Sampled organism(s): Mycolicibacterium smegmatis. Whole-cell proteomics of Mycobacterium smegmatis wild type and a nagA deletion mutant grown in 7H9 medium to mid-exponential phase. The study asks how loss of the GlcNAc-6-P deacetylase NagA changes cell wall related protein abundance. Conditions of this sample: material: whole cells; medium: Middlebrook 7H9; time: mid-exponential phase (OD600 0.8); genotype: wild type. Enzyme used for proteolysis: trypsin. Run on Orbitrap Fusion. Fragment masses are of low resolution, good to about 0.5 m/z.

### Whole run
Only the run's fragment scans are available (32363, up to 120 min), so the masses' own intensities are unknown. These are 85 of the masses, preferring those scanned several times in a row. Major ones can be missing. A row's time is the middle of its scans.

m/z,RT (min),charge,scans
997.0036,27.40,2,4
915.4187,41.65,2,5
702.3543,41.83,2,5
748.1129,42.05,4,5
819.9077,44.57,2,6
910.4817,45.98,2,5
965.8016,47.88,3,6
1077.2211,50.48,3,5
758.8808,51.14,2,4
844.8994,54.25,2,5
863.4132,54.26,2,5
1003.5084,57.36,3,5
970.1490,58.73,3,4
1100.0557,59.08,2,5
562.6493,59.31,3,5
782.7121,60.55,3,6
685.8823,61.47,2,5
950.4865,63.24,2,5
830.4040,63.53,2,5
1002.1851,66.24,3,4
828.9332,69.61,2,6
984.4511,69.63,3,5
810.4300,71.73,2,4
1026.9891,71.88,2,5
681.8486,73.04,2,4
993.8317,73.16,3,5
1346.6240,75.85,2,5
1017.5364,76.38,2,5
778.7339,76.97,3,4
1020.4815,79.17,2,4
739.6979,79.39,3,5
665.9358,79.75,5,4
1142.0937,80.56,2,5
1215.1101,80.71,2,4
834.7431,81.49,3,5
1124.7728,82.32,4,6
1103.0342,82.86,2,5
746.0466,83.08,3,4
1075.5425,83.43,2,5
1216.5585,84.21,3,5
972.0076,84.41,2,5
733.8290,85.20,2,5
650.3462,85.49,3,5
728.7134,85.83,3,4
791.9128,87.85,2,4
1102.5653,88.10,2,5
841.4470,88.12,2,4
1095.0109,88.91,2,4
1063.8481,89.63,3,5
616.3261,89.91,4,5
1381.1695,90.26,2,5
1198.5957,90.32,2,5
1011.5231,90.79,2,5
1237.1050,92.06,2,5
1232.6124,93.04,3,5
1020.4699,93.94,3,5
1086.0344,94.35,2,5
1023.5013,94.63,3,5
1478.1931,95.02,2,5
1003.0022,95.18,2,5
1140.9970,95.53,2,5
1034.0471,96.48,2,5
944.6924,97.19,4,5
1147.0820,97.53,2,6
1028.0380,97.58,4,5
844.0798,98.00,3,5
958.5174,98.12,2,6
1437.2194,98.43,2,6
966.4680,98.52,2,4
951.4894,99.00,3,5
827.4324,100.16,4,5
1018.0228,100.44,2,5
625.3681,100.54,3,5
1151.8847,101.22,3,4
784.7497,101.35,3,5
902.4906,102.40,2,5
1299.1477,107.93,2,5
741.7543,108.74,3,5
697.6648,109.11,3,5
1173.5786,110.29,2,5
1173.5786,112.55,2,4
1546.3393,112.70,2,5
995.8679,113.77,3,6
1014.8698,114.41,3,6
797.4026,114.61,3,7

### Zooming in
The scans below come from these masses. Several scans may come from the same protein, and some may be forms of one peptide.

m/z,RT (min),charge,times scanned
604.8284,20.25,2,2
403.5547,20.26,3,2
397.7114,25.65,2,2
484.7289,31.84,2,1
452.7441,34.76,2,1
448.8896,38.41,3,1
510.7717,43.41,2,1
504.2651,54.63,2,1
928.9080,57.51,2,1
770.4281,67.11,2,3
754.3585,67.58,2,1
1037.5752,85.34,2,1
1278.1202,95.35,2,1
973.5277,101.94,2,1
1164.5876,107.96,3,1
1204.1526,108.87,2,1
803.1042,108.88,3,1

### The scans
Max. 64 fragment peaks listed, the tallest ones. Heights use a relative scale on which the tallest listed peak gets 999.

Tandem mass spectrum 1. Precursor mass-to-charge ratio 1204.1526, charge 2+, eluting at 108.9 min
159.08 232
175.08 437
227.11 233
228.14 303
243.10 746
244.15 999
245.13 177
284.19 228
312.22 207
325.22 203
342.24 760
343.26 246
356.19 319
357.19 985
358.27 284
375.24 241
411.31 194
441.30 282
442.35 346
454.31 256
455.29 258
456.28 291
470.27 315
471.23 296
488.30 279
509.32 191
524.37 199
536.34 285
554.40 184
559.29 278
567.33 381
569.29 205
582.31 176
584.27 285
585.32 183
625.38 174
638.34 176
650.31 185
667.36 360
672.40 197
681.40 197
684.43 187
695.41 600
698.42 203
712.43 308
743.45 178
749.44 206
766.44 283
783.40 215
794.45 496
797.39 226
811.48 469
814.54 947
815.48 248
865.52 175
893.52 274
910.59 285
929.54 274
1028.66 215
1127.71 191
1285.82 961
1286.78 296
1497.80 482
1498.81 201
Peak assignments: 175.08 = y1 | 375.24 = y3 | 488.30 = y4 | 559.29 = y5 | 672.40 = y6 | 743.45 = y7 | 814.54 = y8 | 929.54 = y9 | 1028.66 = y10 | 1127.71 = y11 | 1285.82 = y13 | 1497.80 = y15 | 749.44 = y15++ | 244.15 = b2 | 357.19 = b3 | 470.27 = b4 | 584.27 = b5 | 712.43 = b6 | 811.48 = b7 | 910.59 = b8 | 567.33 = b5-NH3 | 695.41 = b6-NH3 | 794.45 = b7-NH3 | 893.52 = b8-NH3 | 442.35 = a4 | 684.43 = a6 | 783.40 = a7 | 358.27 = b3 13C | 815.48 = y8 13C | 1286.78 = y13 13C | 1498.81 = y15 13C
ID: WGLINQVVPDGTVVDAALALAER
Probability: 99%
Alternatives: nothing close
Protein: Probable enoyl-CoA hydratase EchA17 (MSMEI_5063, I7G713)

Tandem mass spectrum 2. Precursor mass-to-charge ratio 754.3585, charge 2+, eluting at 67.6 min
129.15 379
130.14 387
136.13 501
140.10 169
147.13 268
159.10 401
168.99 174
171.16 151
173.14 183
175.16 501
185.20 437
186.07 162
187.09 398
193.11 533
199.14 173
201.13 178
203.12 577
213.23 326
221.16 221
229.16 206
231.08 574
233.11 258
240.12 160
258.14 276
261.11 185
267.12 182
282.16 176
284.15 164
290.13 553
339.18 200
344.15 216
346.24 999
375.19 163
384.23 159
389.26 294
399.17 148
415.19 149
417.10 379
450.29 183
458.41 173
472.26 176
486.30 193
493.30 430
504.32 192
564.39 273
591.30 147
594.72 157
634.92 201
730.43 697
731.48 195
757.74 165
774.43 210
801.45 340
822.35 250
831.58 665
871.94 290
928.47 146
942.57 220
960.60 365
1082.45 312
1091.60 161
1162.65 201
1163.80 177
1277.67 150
Peak assignments: 147.13 = y1 | 346.24 = y3 | 493.30 = y4 | 564.39 = y5 | 774.43 = y7 | 831.58 = y8 | 960.60 = y9 | 1091.60 = y10 | 1162.65 = y11 | 1277.67 = y12 | 231.08 = b2 | 417.10 = b4 | 129.15 = y1-H2O | 130.14 = y1-NH3 | 258.14 = y2-NH3 | 942.57 = y9-H2O | 213.23 = b2-H2O | 399.17 = b4-H2O | 203.12 = a2 | 389.26 = a4 | 1163.80 = y11 13C
ID: TEDAMEGPLAFAQK
Probability: 99%
Alternatives: nothing close
Protein: Probable enoyl-CoA hydratase EchA17 (MSMEI_5063, I7G713)

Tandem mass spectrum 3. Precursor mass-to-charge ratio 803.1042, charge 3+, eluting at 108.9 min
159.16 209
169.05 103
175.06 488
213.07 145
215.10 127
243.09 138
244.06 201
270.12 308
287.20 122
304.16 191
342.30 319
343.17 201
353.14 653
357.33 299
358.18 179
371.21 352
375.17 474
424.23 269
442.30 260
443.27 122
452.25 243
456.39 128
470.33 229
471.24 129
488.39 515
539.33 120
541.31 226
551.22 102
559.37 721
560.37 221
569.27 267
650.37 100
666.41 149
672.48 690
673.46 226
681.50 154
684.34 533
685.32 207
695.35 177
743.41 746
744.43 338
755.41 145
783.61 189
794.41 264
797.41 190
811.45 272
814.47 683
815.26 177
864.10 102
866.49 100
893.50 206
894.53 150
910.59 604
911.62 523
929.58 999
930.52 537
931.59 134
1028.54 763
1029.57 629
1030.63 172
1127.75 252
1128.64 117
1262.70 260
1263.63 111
Same neutral mass as scan 1, at another charge and at about the same time. Recurring here: scan 1's y4, y5, y6, y7, y8, y9, y10 and y11.
Peak assignments: 175.06 = y1 | 304.16 = y2 | 375.17 = y3 | 488.39 = y4 | 559.37 = y5 | 672.48 = y6 | 743.41 = y7 | 814.47 = y8 | 929.58 = y9 | 1028.54 = y10 | 1127.75 = y11 | 244.06 = b2 | 470.33 = b4 | 811.45 = b7 | 910.59 = b8 | 287.20 = y2-NH3 | 541.31 = y5-H2O | 452.25 = b4-H2O | 695.35 = b6-NH3 | 794.41 = b7-NH3 | 893.50 = b8-NH3 | 1262.70 = b12-H2O | 681.50 = b13-H2O++ | 442.30 = a4 | 159.16 = immonium W | 560.37 = y5 13C | 673.46 = y6 13C | 744.43 = y7 13C | 894.53 = b8-NH3 13C | 930.52 = y9 13C | 1029.57 = y10 13C | 1128.64 = y11 13C | 1263.63 = b12-H2O 13C
ID: WGLINQVVPDGTVVDAALALAER
Probability: 99%
Alternatives: nothing close
Protein: Probable enoyl-CoA hydratase EchA17 (MSMEI_5063, I7G713)

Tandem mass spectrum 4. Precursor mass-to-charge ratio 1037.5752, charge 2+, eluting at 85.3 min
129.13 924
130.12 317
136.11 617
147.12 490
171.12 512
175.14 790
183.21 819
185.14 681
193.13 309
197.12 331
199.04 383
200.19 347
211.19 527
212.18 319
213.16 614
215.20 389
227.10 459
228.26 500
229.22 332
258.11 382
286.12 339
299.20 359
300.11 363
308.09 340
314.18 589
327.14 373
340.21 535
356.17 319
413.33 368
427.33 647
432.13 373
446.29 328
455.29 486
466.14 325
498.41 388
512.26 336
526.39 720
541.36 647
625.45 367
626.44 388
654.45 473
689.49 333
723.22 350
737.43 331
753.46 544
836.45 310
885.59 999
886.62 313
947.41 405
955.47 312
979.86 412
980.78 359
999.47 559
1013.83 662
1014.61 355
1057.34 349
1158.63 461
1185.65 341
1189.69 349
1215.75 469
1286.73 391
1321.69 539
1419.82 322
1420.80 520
Peak assignments: 147.12 = y1 | 446.29 = y4 | 885.59 = y9 | 1158.63 = y12 | 1321.69 = y13 | 1420.80 = y14 | 228.26 = b2 | 299.20 = b3 | 541.36 = b5 | 654.45 = b6 | 753.46 = b7 | 1189.69 = b11 | 1286.73 = b12 | 129.13 = y1-H2O | 211.19 = b2-NH3 | 136.11 = immonium Y | 886.62 = y9 13C
ID: KVALELVYTGDPISAADALK
Probability: 99%
Alternatives: nothing close
Protein: Probable enoyl-CoA hydratase EchA17 (MSMEI_5063, I7G713)

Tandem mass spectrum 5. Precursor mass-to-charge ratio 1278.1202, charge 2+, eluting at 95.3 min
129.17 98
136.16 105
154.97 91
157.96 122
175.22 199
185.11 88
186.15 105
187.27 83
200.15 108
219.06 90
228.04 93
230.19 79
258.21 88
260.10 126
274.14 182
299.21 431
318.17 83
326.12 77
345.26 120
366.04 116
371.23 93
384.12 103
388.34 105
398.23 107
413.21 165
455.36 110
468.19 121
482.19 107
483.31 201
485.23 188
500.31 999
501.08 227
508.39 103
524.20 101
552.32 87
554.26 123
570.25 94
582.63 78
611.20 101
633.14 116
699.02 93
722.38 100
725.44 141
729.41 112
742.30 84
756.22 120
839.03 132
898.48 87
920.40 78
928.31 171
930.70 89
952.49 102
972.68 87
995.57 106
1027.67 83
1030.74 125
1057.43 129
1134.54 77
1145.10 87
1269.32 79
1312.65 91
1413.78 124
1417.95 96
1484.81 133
Peak assignments: 175.22 = y1 | 274.14 = y2 | 729.41 = y6 | 928.31 = y8 | 1057.43 = y9 | 1312.65 = y12 | 1484.81 = y14 | 186.15 = b2 | 299.21 = b3 | 413.21 = b4 | 972.68 = b10 | 482.19 = b5-H2O | 570.25 = b6-NH3 | 756.22 = b8-NH3 | 157.96 = a2 or y1-NH3 | 483.31 = b5-NH3 or y4-NH3 | 500.31 = y4 or b5 | 1269.32 = parent-H2O++
ID: NAINSSVSQAVGDALAEAQNDPEVR
Probability: 99%
Alternatives: nothing close
Protein: Probable enoyl-CoA hydratase EchA17 (MSMEI_5063, I7G713)

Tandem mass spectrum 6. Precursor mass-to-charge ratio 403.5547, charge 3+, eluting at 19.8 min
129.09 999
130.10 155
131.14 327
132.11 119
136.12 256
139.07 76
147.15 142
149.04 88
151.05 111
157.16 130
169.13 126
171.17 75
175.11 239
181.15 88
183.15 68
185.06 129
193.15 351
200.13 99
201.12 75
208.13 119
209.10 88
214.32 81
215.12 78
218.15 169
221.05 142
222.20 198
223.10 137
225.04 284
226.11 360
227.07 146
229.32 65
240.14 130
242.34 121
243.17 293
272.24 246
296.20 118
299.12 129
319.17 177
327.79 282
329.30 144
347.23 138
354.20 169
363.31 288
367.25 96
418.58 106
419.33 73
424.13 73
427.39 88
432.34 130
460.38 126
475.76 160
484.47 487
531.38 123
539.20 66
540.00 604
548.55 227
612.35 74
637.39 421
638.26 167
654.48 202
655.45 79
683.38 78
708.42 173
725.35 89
Peak assignments: 175.11 = y1 | 272.24 = y2 | 654.48 = y5 | 327.79 = y5++ | 725.35 = y6 | 363.31 = y6++ | 427.39 = y7++ | 548.55 = y9++ | 242.34 = b2 | 157.16 = y1-H2O | 214.32 = a2 | 484.47 = y8++ or b4 | 655.45 = y5 13C
ID: LQNQAPERPR
Probability: 99%
Alternatives: nothing close
Protein: Queuine tRNA-ribosyltransferase (tgt, A0R5U3)

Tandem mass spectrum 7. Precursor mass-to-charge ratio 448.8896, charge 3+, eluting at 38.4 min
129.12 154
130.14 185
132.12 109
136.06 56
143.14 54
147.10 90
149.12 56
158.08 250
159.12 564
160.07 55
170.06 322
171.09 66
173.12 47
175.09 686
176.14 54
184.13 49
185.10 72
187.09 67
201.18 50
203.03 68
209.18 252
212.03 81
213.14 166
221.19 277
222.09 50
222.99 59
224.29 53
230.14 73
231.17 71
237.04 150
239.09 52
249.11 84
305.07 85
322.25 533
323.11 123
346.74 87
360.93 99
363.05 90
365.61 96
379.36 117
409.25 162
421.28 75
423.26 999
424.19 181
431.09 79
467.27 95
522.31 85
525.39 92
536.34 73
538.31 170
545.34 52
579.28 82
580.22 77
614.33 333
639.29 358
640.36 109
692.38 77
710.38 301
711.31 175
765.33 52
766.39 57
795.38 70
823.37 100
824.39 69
Peak assignments: 175.09 = y1 | 423.26 = y3 | 522.31 = y4 | 579.28 = y5 | 185.10 = b2 | 421.28 = b4 | 536.34 = b5 | 766.39 = b7 | 823.37 = b8 | 158.08 = y1-NH3 | 322.25 = y2 or b3 | 424.19 = y3 13C
ID: LAHVDDDGVTFR
Probability: 99%
Alternatives: nothing close
Protein: Queuine tRNA-ribosyltransferase (tgt, A0R5U3)

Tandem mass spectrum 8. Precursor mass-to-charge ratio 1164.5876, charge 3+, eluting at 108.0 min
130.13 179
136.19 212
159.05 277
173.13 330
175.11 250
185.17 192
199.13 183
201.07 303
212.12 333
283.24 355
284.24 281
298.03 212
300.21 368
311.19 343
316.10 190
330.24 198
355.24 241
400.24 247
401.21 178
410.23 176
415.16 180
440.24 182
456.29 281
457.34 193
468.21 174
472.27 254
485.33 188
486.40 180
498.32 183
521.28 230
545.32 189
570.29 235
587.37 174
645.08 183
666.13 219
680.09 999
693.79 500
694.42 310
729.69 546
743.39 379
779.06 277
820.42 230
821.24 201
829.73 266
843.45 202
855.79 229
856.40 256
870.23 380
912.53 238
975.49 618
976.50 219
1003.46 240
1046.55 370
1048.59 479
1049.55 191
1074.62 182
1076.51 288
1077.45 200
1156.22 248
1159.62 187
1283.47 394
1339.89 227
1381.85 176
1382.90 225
Peak assignments: 175.11 = y1 | 855.79 = y23+++ | 201.07 = b2 | 330.24 = b3 | 587.37 = b5 | 680.09 = b12++ | 173.13 = a2 | 1381.85 = y13 or b25++ | 159.05 = immonium W
ID: TVEAWEVLPDFASVNWHEPGSPELAELLLSR
Probability: 50%
Alternatives: PATAAGRGGPRPGPRPGGGPRPAGQGGRPGGGGGGGNYR (5%)
Protein: 3-keto-5-aminohexanoate cleavage enzyme (MSMEG_5614, A0R3W1), if the peptide is right

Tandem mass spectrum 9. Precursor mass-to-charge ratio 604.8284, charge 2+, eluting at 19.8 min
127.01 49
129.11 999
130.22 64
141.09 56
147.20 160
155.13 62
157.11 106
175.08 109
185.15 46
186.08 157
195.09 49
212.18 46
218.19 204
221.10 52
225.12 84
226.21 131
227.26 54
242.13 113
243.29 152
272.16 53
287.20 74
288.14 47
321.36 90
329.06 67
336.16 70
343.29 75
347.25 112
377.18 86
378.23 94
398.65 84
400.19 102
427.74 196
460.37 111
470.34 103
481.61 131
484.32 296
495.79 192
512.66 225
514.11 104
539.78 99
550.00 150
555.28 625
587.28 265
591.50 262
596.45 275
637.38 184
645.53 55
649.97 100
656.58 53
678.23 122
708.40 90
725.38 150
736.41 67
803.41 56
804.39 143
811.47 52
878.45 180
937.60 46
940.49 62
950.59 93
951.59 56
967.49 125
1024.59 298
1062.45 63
Same neutral mass as scan 6, at another charge and at about the same time. Shared peaks include that scan's b2, y1, y2 and y6.
Peak assignments: 175.08 = y1 | 272.16 = y2 | 725.38 = y6 | 967.49 = y8 | 242.13 = b2 | 555.28 = b5 | 937.60 = b8 | 157.11 = y1-H2O | 708.40 = y6-NH3 | 225.12 = b2-NH3 | 484.32 = b4 or y8++
ID: LQNQAPERPR
Probability: 98%
Alternatives: nothing close
Protein: Queuine tRNA-ribosyltransferase (tgt, A0R5U3)

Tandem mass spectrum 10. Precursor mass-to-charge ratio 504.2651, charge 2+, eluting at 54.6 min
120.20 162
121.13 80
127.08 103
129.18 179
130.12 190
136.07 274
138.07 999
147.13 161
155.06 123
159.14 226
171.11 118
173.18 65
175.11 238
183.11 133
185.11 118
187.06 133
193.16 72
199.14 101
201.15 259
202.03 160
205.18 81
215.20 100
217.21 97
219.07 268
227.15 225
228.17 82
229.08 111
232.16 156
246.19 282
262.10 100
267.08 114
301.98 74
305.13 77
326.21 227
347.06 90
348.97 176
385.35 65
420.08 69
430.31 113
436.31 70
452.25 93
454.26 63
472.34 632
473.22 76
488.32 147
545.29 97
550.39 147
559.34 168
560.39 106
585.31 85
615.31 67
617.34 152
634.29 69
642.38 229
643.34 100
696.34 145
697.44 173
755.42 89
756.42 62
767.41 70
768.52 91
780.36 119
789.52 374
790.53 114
Peak assignments: 147.13 = y1 | 246.19 = y2 | 472.34 = y4 | 585.31 = y5 | 642.38 = y6 | 789.52 = y7 | 219.07 = b2 | 130.12 = y1-NH3 | 454.26 = y4-H2O | 201.15 = b2-H2O | 615.31 = b6-H2O | 120.20 = immonium F | 473.22 = y4 13C | 643.34 = y6 13C | 790.53 = y7 13C
ID: AM(+15.99)FGLPEVK
Probability: 99%
Alternatives: nothing close
Protein: Probable enoyl-CoA hydratase EchA17 (MSMEI_5063, I7G713)

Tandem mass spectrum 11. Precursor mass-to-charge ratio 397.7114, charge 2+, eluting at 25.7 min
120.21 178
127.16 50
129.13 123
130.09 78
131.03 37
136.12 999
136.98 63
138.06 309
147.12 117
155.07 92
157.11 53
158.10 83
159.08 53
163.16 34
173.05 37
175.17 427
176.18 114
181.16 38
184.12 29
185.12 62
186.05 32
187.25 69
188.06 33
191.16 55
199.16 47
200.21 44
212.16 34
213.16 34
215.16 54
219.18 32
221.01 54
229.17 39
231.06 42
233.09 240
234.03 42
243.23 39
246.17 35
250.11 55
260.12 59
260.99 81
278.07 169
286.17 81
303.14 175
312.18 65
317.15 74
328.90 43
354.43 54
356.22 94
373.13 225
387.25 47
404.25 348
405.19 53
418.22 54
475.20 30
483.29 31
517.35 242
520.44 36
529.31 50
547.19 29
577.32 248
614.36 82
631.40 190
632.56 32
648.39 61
Peak assignments: 175.17 = y1 | 246.17 = y2 | 303.14 = y3 | 404.25 = y4 | 517.35 = y5 | 631.40 = y6 | 278.07 = b2 | 157.11 = y1-H2O | 158.10 = y1-NH3 | 229.17 = y2-NH3 | 286.17 = y3-NH3 | 387.25 = y4-NH3 | 614.36 = y6-NH3 | 260.12 = b2-H2O | 260.99 = b2-NH3 | 373.13 = b3-H2O | 475.20 = b4-NH3 | 250.11 = a2 | 405.19 = y4 13C | 632.56 = y6 13C
ID: YNITGAR
Probability: 99%
Alternatives: nothing close
Protein: Queuine tRNA-ribosyltransferase (tgt, A0R5U3)

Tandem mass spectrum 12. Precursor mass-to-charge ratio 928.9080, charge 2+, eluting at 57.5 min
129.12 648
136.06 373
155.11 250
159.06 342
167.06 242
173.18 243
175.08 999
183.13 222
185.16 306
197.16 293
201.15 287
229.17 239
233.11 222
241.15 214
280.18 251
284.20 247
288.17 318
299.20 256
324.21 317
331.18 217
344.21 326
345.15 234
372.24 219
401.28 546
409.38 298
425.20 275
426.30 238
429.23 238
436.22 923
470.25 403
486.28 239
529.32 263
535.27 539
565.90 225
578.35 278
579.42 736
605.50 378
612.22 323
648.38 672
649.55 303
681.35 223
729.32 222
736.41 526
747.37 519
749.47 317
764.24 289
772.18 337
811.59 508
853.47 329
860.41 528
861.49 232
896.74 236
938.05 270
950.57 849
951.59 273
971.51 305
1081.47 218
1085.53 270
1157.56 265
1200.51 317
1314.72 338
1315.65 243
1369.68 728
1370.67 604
Peak assignments: 175.08 = y1 | 436.22 = y3 | 535.27 = y4 | 648.38 = y5 | 811.59 = y6 | 971.51 = y7 | 1085.53 = y8 | 1314.72 = y10 | 159.06 = b2 | 241.15 = b3-NH3 | 772.18 = y12++ or b8 | 136.06 = immonium Y | 649.55 = y5 13C | 1315.65 = y10 13C
ID: ASVGPMDNNC(+57.02)YLVTC(+57.02)R
Probability: 99%
Alternatives: nothing close
Protein: Beta-lactamase-like protein (MSMEI_3721, I7FFF0)

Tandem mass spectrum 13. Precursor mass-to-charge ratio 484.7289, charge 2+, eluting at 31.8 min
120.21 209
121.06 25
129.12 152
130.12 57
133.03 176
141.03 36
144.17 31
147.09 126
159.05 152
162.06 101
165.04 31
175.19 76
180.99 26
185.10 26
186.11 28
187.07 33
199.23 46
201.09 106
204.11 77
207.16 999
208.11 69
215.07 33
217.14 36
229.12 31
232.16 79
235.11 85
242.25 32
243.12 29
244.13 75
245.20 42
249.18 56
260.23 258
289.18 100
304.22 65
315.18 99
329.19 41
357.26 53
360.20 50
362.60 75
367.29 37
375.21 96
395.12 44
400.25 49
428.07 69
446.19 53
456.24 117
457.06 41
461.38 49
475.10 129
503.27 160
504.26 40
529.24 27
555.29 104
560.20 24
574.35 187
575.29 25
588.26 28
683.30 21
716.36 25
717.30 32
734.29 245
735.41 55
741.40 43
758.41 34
Peak assignments: 147.09 = y1 | 260.23 = y2 | 375.21 = y3 | 446.19 = y4 | 503.27 = y5 | 574.35 = y6 | 734.29 = y7 | 235.11 = b2 | 395.12 = b3 | 129.12 = y1-H2O | 357.26 = y3-H2O | 716.36 = y7-H2O | 717.30 = y7-NH3 | 217.14 = b2-H2O | 207.16 = a2 | 120.21 = immonium F | 504.26 = y5 13C | 575.29 = y6 13C | 735.41 = y7 13C
ID: SFC(+57.02)AGADLK
Probability: 99%
Alternatives: nothing close
Protein: Probable enoyl-CoA hydratase EchA17 (MSMEI_5063, I7G713)

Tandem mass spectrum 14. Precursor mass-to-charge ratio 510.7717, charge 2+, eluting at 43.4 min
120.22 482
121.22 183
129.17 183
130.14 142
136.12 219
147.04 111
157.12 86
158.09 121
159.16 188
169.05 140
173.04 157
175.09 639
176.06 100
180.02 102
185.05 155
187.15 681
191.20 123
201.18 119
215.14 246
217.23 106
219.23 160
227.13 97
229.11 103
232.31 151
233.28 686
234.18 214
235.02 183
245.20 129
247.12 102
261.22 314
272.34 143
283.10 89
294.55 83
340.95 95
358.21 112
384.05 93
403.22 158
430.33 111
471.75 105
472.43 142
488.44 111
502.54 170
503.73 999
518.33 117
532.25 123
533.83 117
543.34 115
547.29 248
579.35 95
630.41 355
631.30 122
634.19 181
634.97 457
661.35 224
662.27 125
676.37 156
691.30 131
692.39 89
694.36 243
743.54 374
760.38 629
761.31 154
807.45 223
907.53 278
Peak assignments: 175.09 = y1 | 403.22 = y3 | 532.25 = y4 | 661.35 = y5 | 760.38 = y6 | 907.53 = y7 | 261.22 = b2 | 157.12 = y1-H2O | 158.09 = y1-NH3 | 233.28 = a2 | 120.22 = immonium F | 662.27 = y5 13C | 761.31 = y6 13C
ID: IFVEEVER
Probability: 99%
Alternatives: nothing close
Protein: Medium chain acyl-CoA synthetase (MSMEG_3687, A0QYK2)

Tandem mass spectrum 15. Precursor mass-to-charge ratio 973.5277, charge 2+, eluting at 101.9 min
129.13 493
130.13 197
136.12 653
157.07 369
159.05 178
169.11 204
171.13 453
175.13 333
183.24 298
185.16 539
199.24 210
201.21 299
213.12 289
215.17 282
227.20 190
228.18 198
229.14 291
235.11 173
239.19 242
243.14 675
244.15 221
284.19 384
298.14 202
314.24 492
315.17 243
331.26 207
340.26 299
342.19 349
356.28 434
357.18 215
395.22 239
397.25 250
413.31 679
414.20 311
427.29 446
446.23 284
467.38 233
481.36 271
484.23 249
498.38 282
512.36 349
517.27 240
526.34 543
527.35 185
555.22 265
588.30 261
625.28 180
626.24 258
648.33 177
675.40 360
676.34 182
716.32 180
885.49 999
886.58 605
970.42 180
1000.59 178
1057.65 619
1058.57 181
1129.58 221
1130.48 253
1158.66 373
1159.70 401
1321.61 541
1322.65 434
Relative to scan 4, the neutral mass is about 128.09 Da lighter. Recurring here: that scan's y4, y9, y12 and y13. Moved by the same mass: that scan's b3 to 171.13 (b2 here), b5 to 413.31 (b4 here), b6 to 526.34 (b5 here), b7 to 625.28 (b6 here).
Peak assignments: 331.26 = y3 | 446.23 = y4 | 517.27 = y5 | 588.30 = y6 | 675.40 = y7 | 885.49 = y9 | 1000.59 = y10 | 1057.65 = y11 | 1158.66 = y12 | 1321.61 = y13 | 171.13 = b2 | 284.19 = b3 | 413.31 = b4 | 526.34 = b5 | 625.28 = b6 | 129.13 = y1-H2O | 314.24 = y3-NH3 | 395.22 = b4-H2O | 498.38 = a5 | 136.12 = immonium Y | 527.35 = b5 13C | 676.34 = y7 13C | 886.58 = y9 13C | 1058.57 = y11 13C | 1322.65 = y13 13C
ID: VALELVYTGDPISAADALK
Probability: 99%
Alternatives: nothing close
Protein: Probable enoyl-CoA hydratase EchA17 (MSMEI_5063, I7G713)

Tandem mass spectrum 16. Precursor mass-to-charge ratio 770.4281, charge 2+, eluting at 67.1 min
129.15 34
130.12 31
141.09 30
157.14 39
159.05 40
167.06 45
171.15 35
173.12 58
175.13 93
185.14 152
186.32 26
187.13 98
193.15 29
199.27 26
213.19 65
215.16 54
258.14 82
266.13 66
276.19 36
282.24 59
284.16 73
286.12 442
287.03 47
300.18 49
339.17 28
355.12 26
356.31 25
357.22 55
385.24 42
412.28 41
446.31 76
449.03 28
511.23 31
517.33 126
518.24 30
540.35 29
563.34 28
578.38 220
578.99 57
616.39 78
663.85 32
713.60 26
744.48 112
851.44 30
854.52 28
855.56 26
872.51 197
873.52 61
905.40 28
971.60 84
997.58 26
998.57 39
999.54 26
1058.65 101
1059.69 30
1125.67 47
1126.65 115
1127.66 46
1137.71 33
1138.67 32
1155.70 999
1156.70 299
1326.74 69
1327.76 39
Peak assignments: 175.13 = y1 | 276.19 = y2 | 446.31 = y4 | 517.33 = y5 | 616.39 = y6 | 744.48 = y7 | 872.51 = y8 | 971.60 = y9 | 1058.65 = y10 | 1155.70 = y11 | 578.38 = y11++ | 187.13 = b2 | 286.12 = b3 | 385.24 = b4 | 157.14 = y1-H2O | 854.52 = y8-H2O | 1137.71 = y11-H2O | 159.05 = a2 | 357.22 = a4 | 258.14 = a3 or y2-H2O | 518.24 = y5 13C | 873.52 = y8 13C | 1059.69 = y10 13C | 1156.70 = y11 13C
ID: ADVVPSVQQVAGITR
Probability: 99%
Alternatives: nothing close
Protein: Transcriptional regulatory protein, AsnC family protein (MSMEG_2397, A0QUZ9)

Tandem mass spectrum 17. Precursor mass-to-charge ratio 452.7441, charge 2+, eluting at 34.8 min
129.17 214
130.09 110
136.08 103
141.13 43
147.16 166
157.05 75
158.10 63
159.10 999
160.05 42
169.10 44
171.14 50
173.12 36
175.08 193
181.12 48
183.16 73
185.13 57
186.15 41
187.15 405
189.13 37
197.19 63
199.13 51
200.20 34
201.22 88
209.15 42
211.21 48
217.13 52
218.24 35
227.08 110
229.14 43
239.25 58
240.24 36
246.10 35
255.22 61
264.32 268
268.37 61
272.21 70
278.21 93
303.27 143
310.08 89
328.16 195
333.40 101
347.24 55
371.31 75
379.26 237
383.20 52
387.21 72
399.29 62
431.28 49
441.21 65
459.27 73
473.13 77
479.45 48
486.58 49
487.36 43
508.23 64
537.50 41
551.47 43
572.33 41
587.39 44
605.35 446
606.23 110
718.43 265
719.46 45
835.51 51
Peak assignments: 147.16 = y1 | 278.21 = y2 | 379.26 = y3 | 605.35 = y5 | 303.27 = y5++ | 718.43 = y6 | 187.15 = b2 | 129.17 = y1-H2O | 587.39 = y5-H2O | 169.10 = b2-H2O | 159.10 = a2 | 272.21 = a3 | 606.23 = y5 13C | 719.46 = y6 13C
ID: SVLPETMK
Probability: 99%
Alternatives: nothing close
Protein: Queuine tRNA-ribosyltransferase (tgt, A0R5U3)

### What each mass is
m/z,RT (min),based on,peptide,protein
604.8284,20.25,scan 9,LQNQAPERPR,tgt
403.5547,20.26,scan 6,LQNQAPERPR,tgt
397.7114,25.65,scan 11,YNITGAR,tgt
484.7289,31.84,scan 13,SFC(+57.02)AGADLK,Probable enoyl-CoA hydratase EchA17 (I7G713)
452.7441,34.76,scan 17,SVLPETMK,tgt
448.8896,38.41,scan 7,LAHVDDDGVTFR,tgt
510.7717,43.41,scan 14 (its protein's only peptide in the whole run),IFVEEVER,Medium chain acyl-CoA synthetase (A0QYK2) (rests on one peptide)
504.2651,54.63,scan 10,AM(+15.99)FGLPEVK,Probable enoyl-CoA hydratase EchA17 (I7G713)
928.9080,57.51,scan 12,ASVGPMDNNC(+57.02)YLVTC(+57.02)R,Beta-lactamase-like protein (I7FFF0)
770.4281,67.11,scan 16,ADVVPSVQQVAGITR,"Transcriptional regulatory protein, AsnC family protein (A0QUZ9)"
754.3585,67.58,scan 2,TEDAMEGPLAFAQK,Probable enoyl-CoA hydratase EchA17 (I7G713)
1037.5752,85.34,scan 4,KVALELVYTGDPISAADALK,Probable enoyl-CoA hydratase EchA17 (I7G713)
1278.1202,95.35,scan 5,NAINSSVSQAVGDALAEAQNDPEVR,Probable enoyl-CoA hydratase EchA17 (I7G713)
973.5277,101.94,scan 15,VALELVYTGDPISAADALK,Probable enoyl-CoA hydratase EchA17 (I7G713)
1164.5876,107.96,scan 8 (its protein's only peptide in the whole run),TVEAWEVLPDFASVNWHEPGSPELAELLLSR (only a guess),"3-keto-5-aminohexanoate cleavage enzyme (A0R3W1), if the peptide is right (rests on one peptide)"
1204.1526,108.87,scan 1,WGLINQVVPDGTVVDAALALAER,Probable enoyl-CoA hydratase EchA17 (I7G713)
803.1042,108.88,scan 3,WGLINQVVPDGTVVDAALALAER,Probable enoyl-CoA hydratase EchA17 (I7G713)

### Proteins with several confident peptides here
- Scans 1, 2, 3, 4, 5, 10, 13 and 15: 7 peptides of Probable enoyl-CoA hydratase EchA17 (MSMEI_5063, I7G713). These scans cover residues 43-67, 78-86, 144-152, 172-214 and 258-271 of its 279 residues.
- Scans 6, 7, 9, 11 and 17: 4 peptides of Queuine tRNA-ribosyltransferase (tgt, A0R5U3). These scans cover residues 45-52, 131-142, 206-215 and 327-333 of its 414 residues.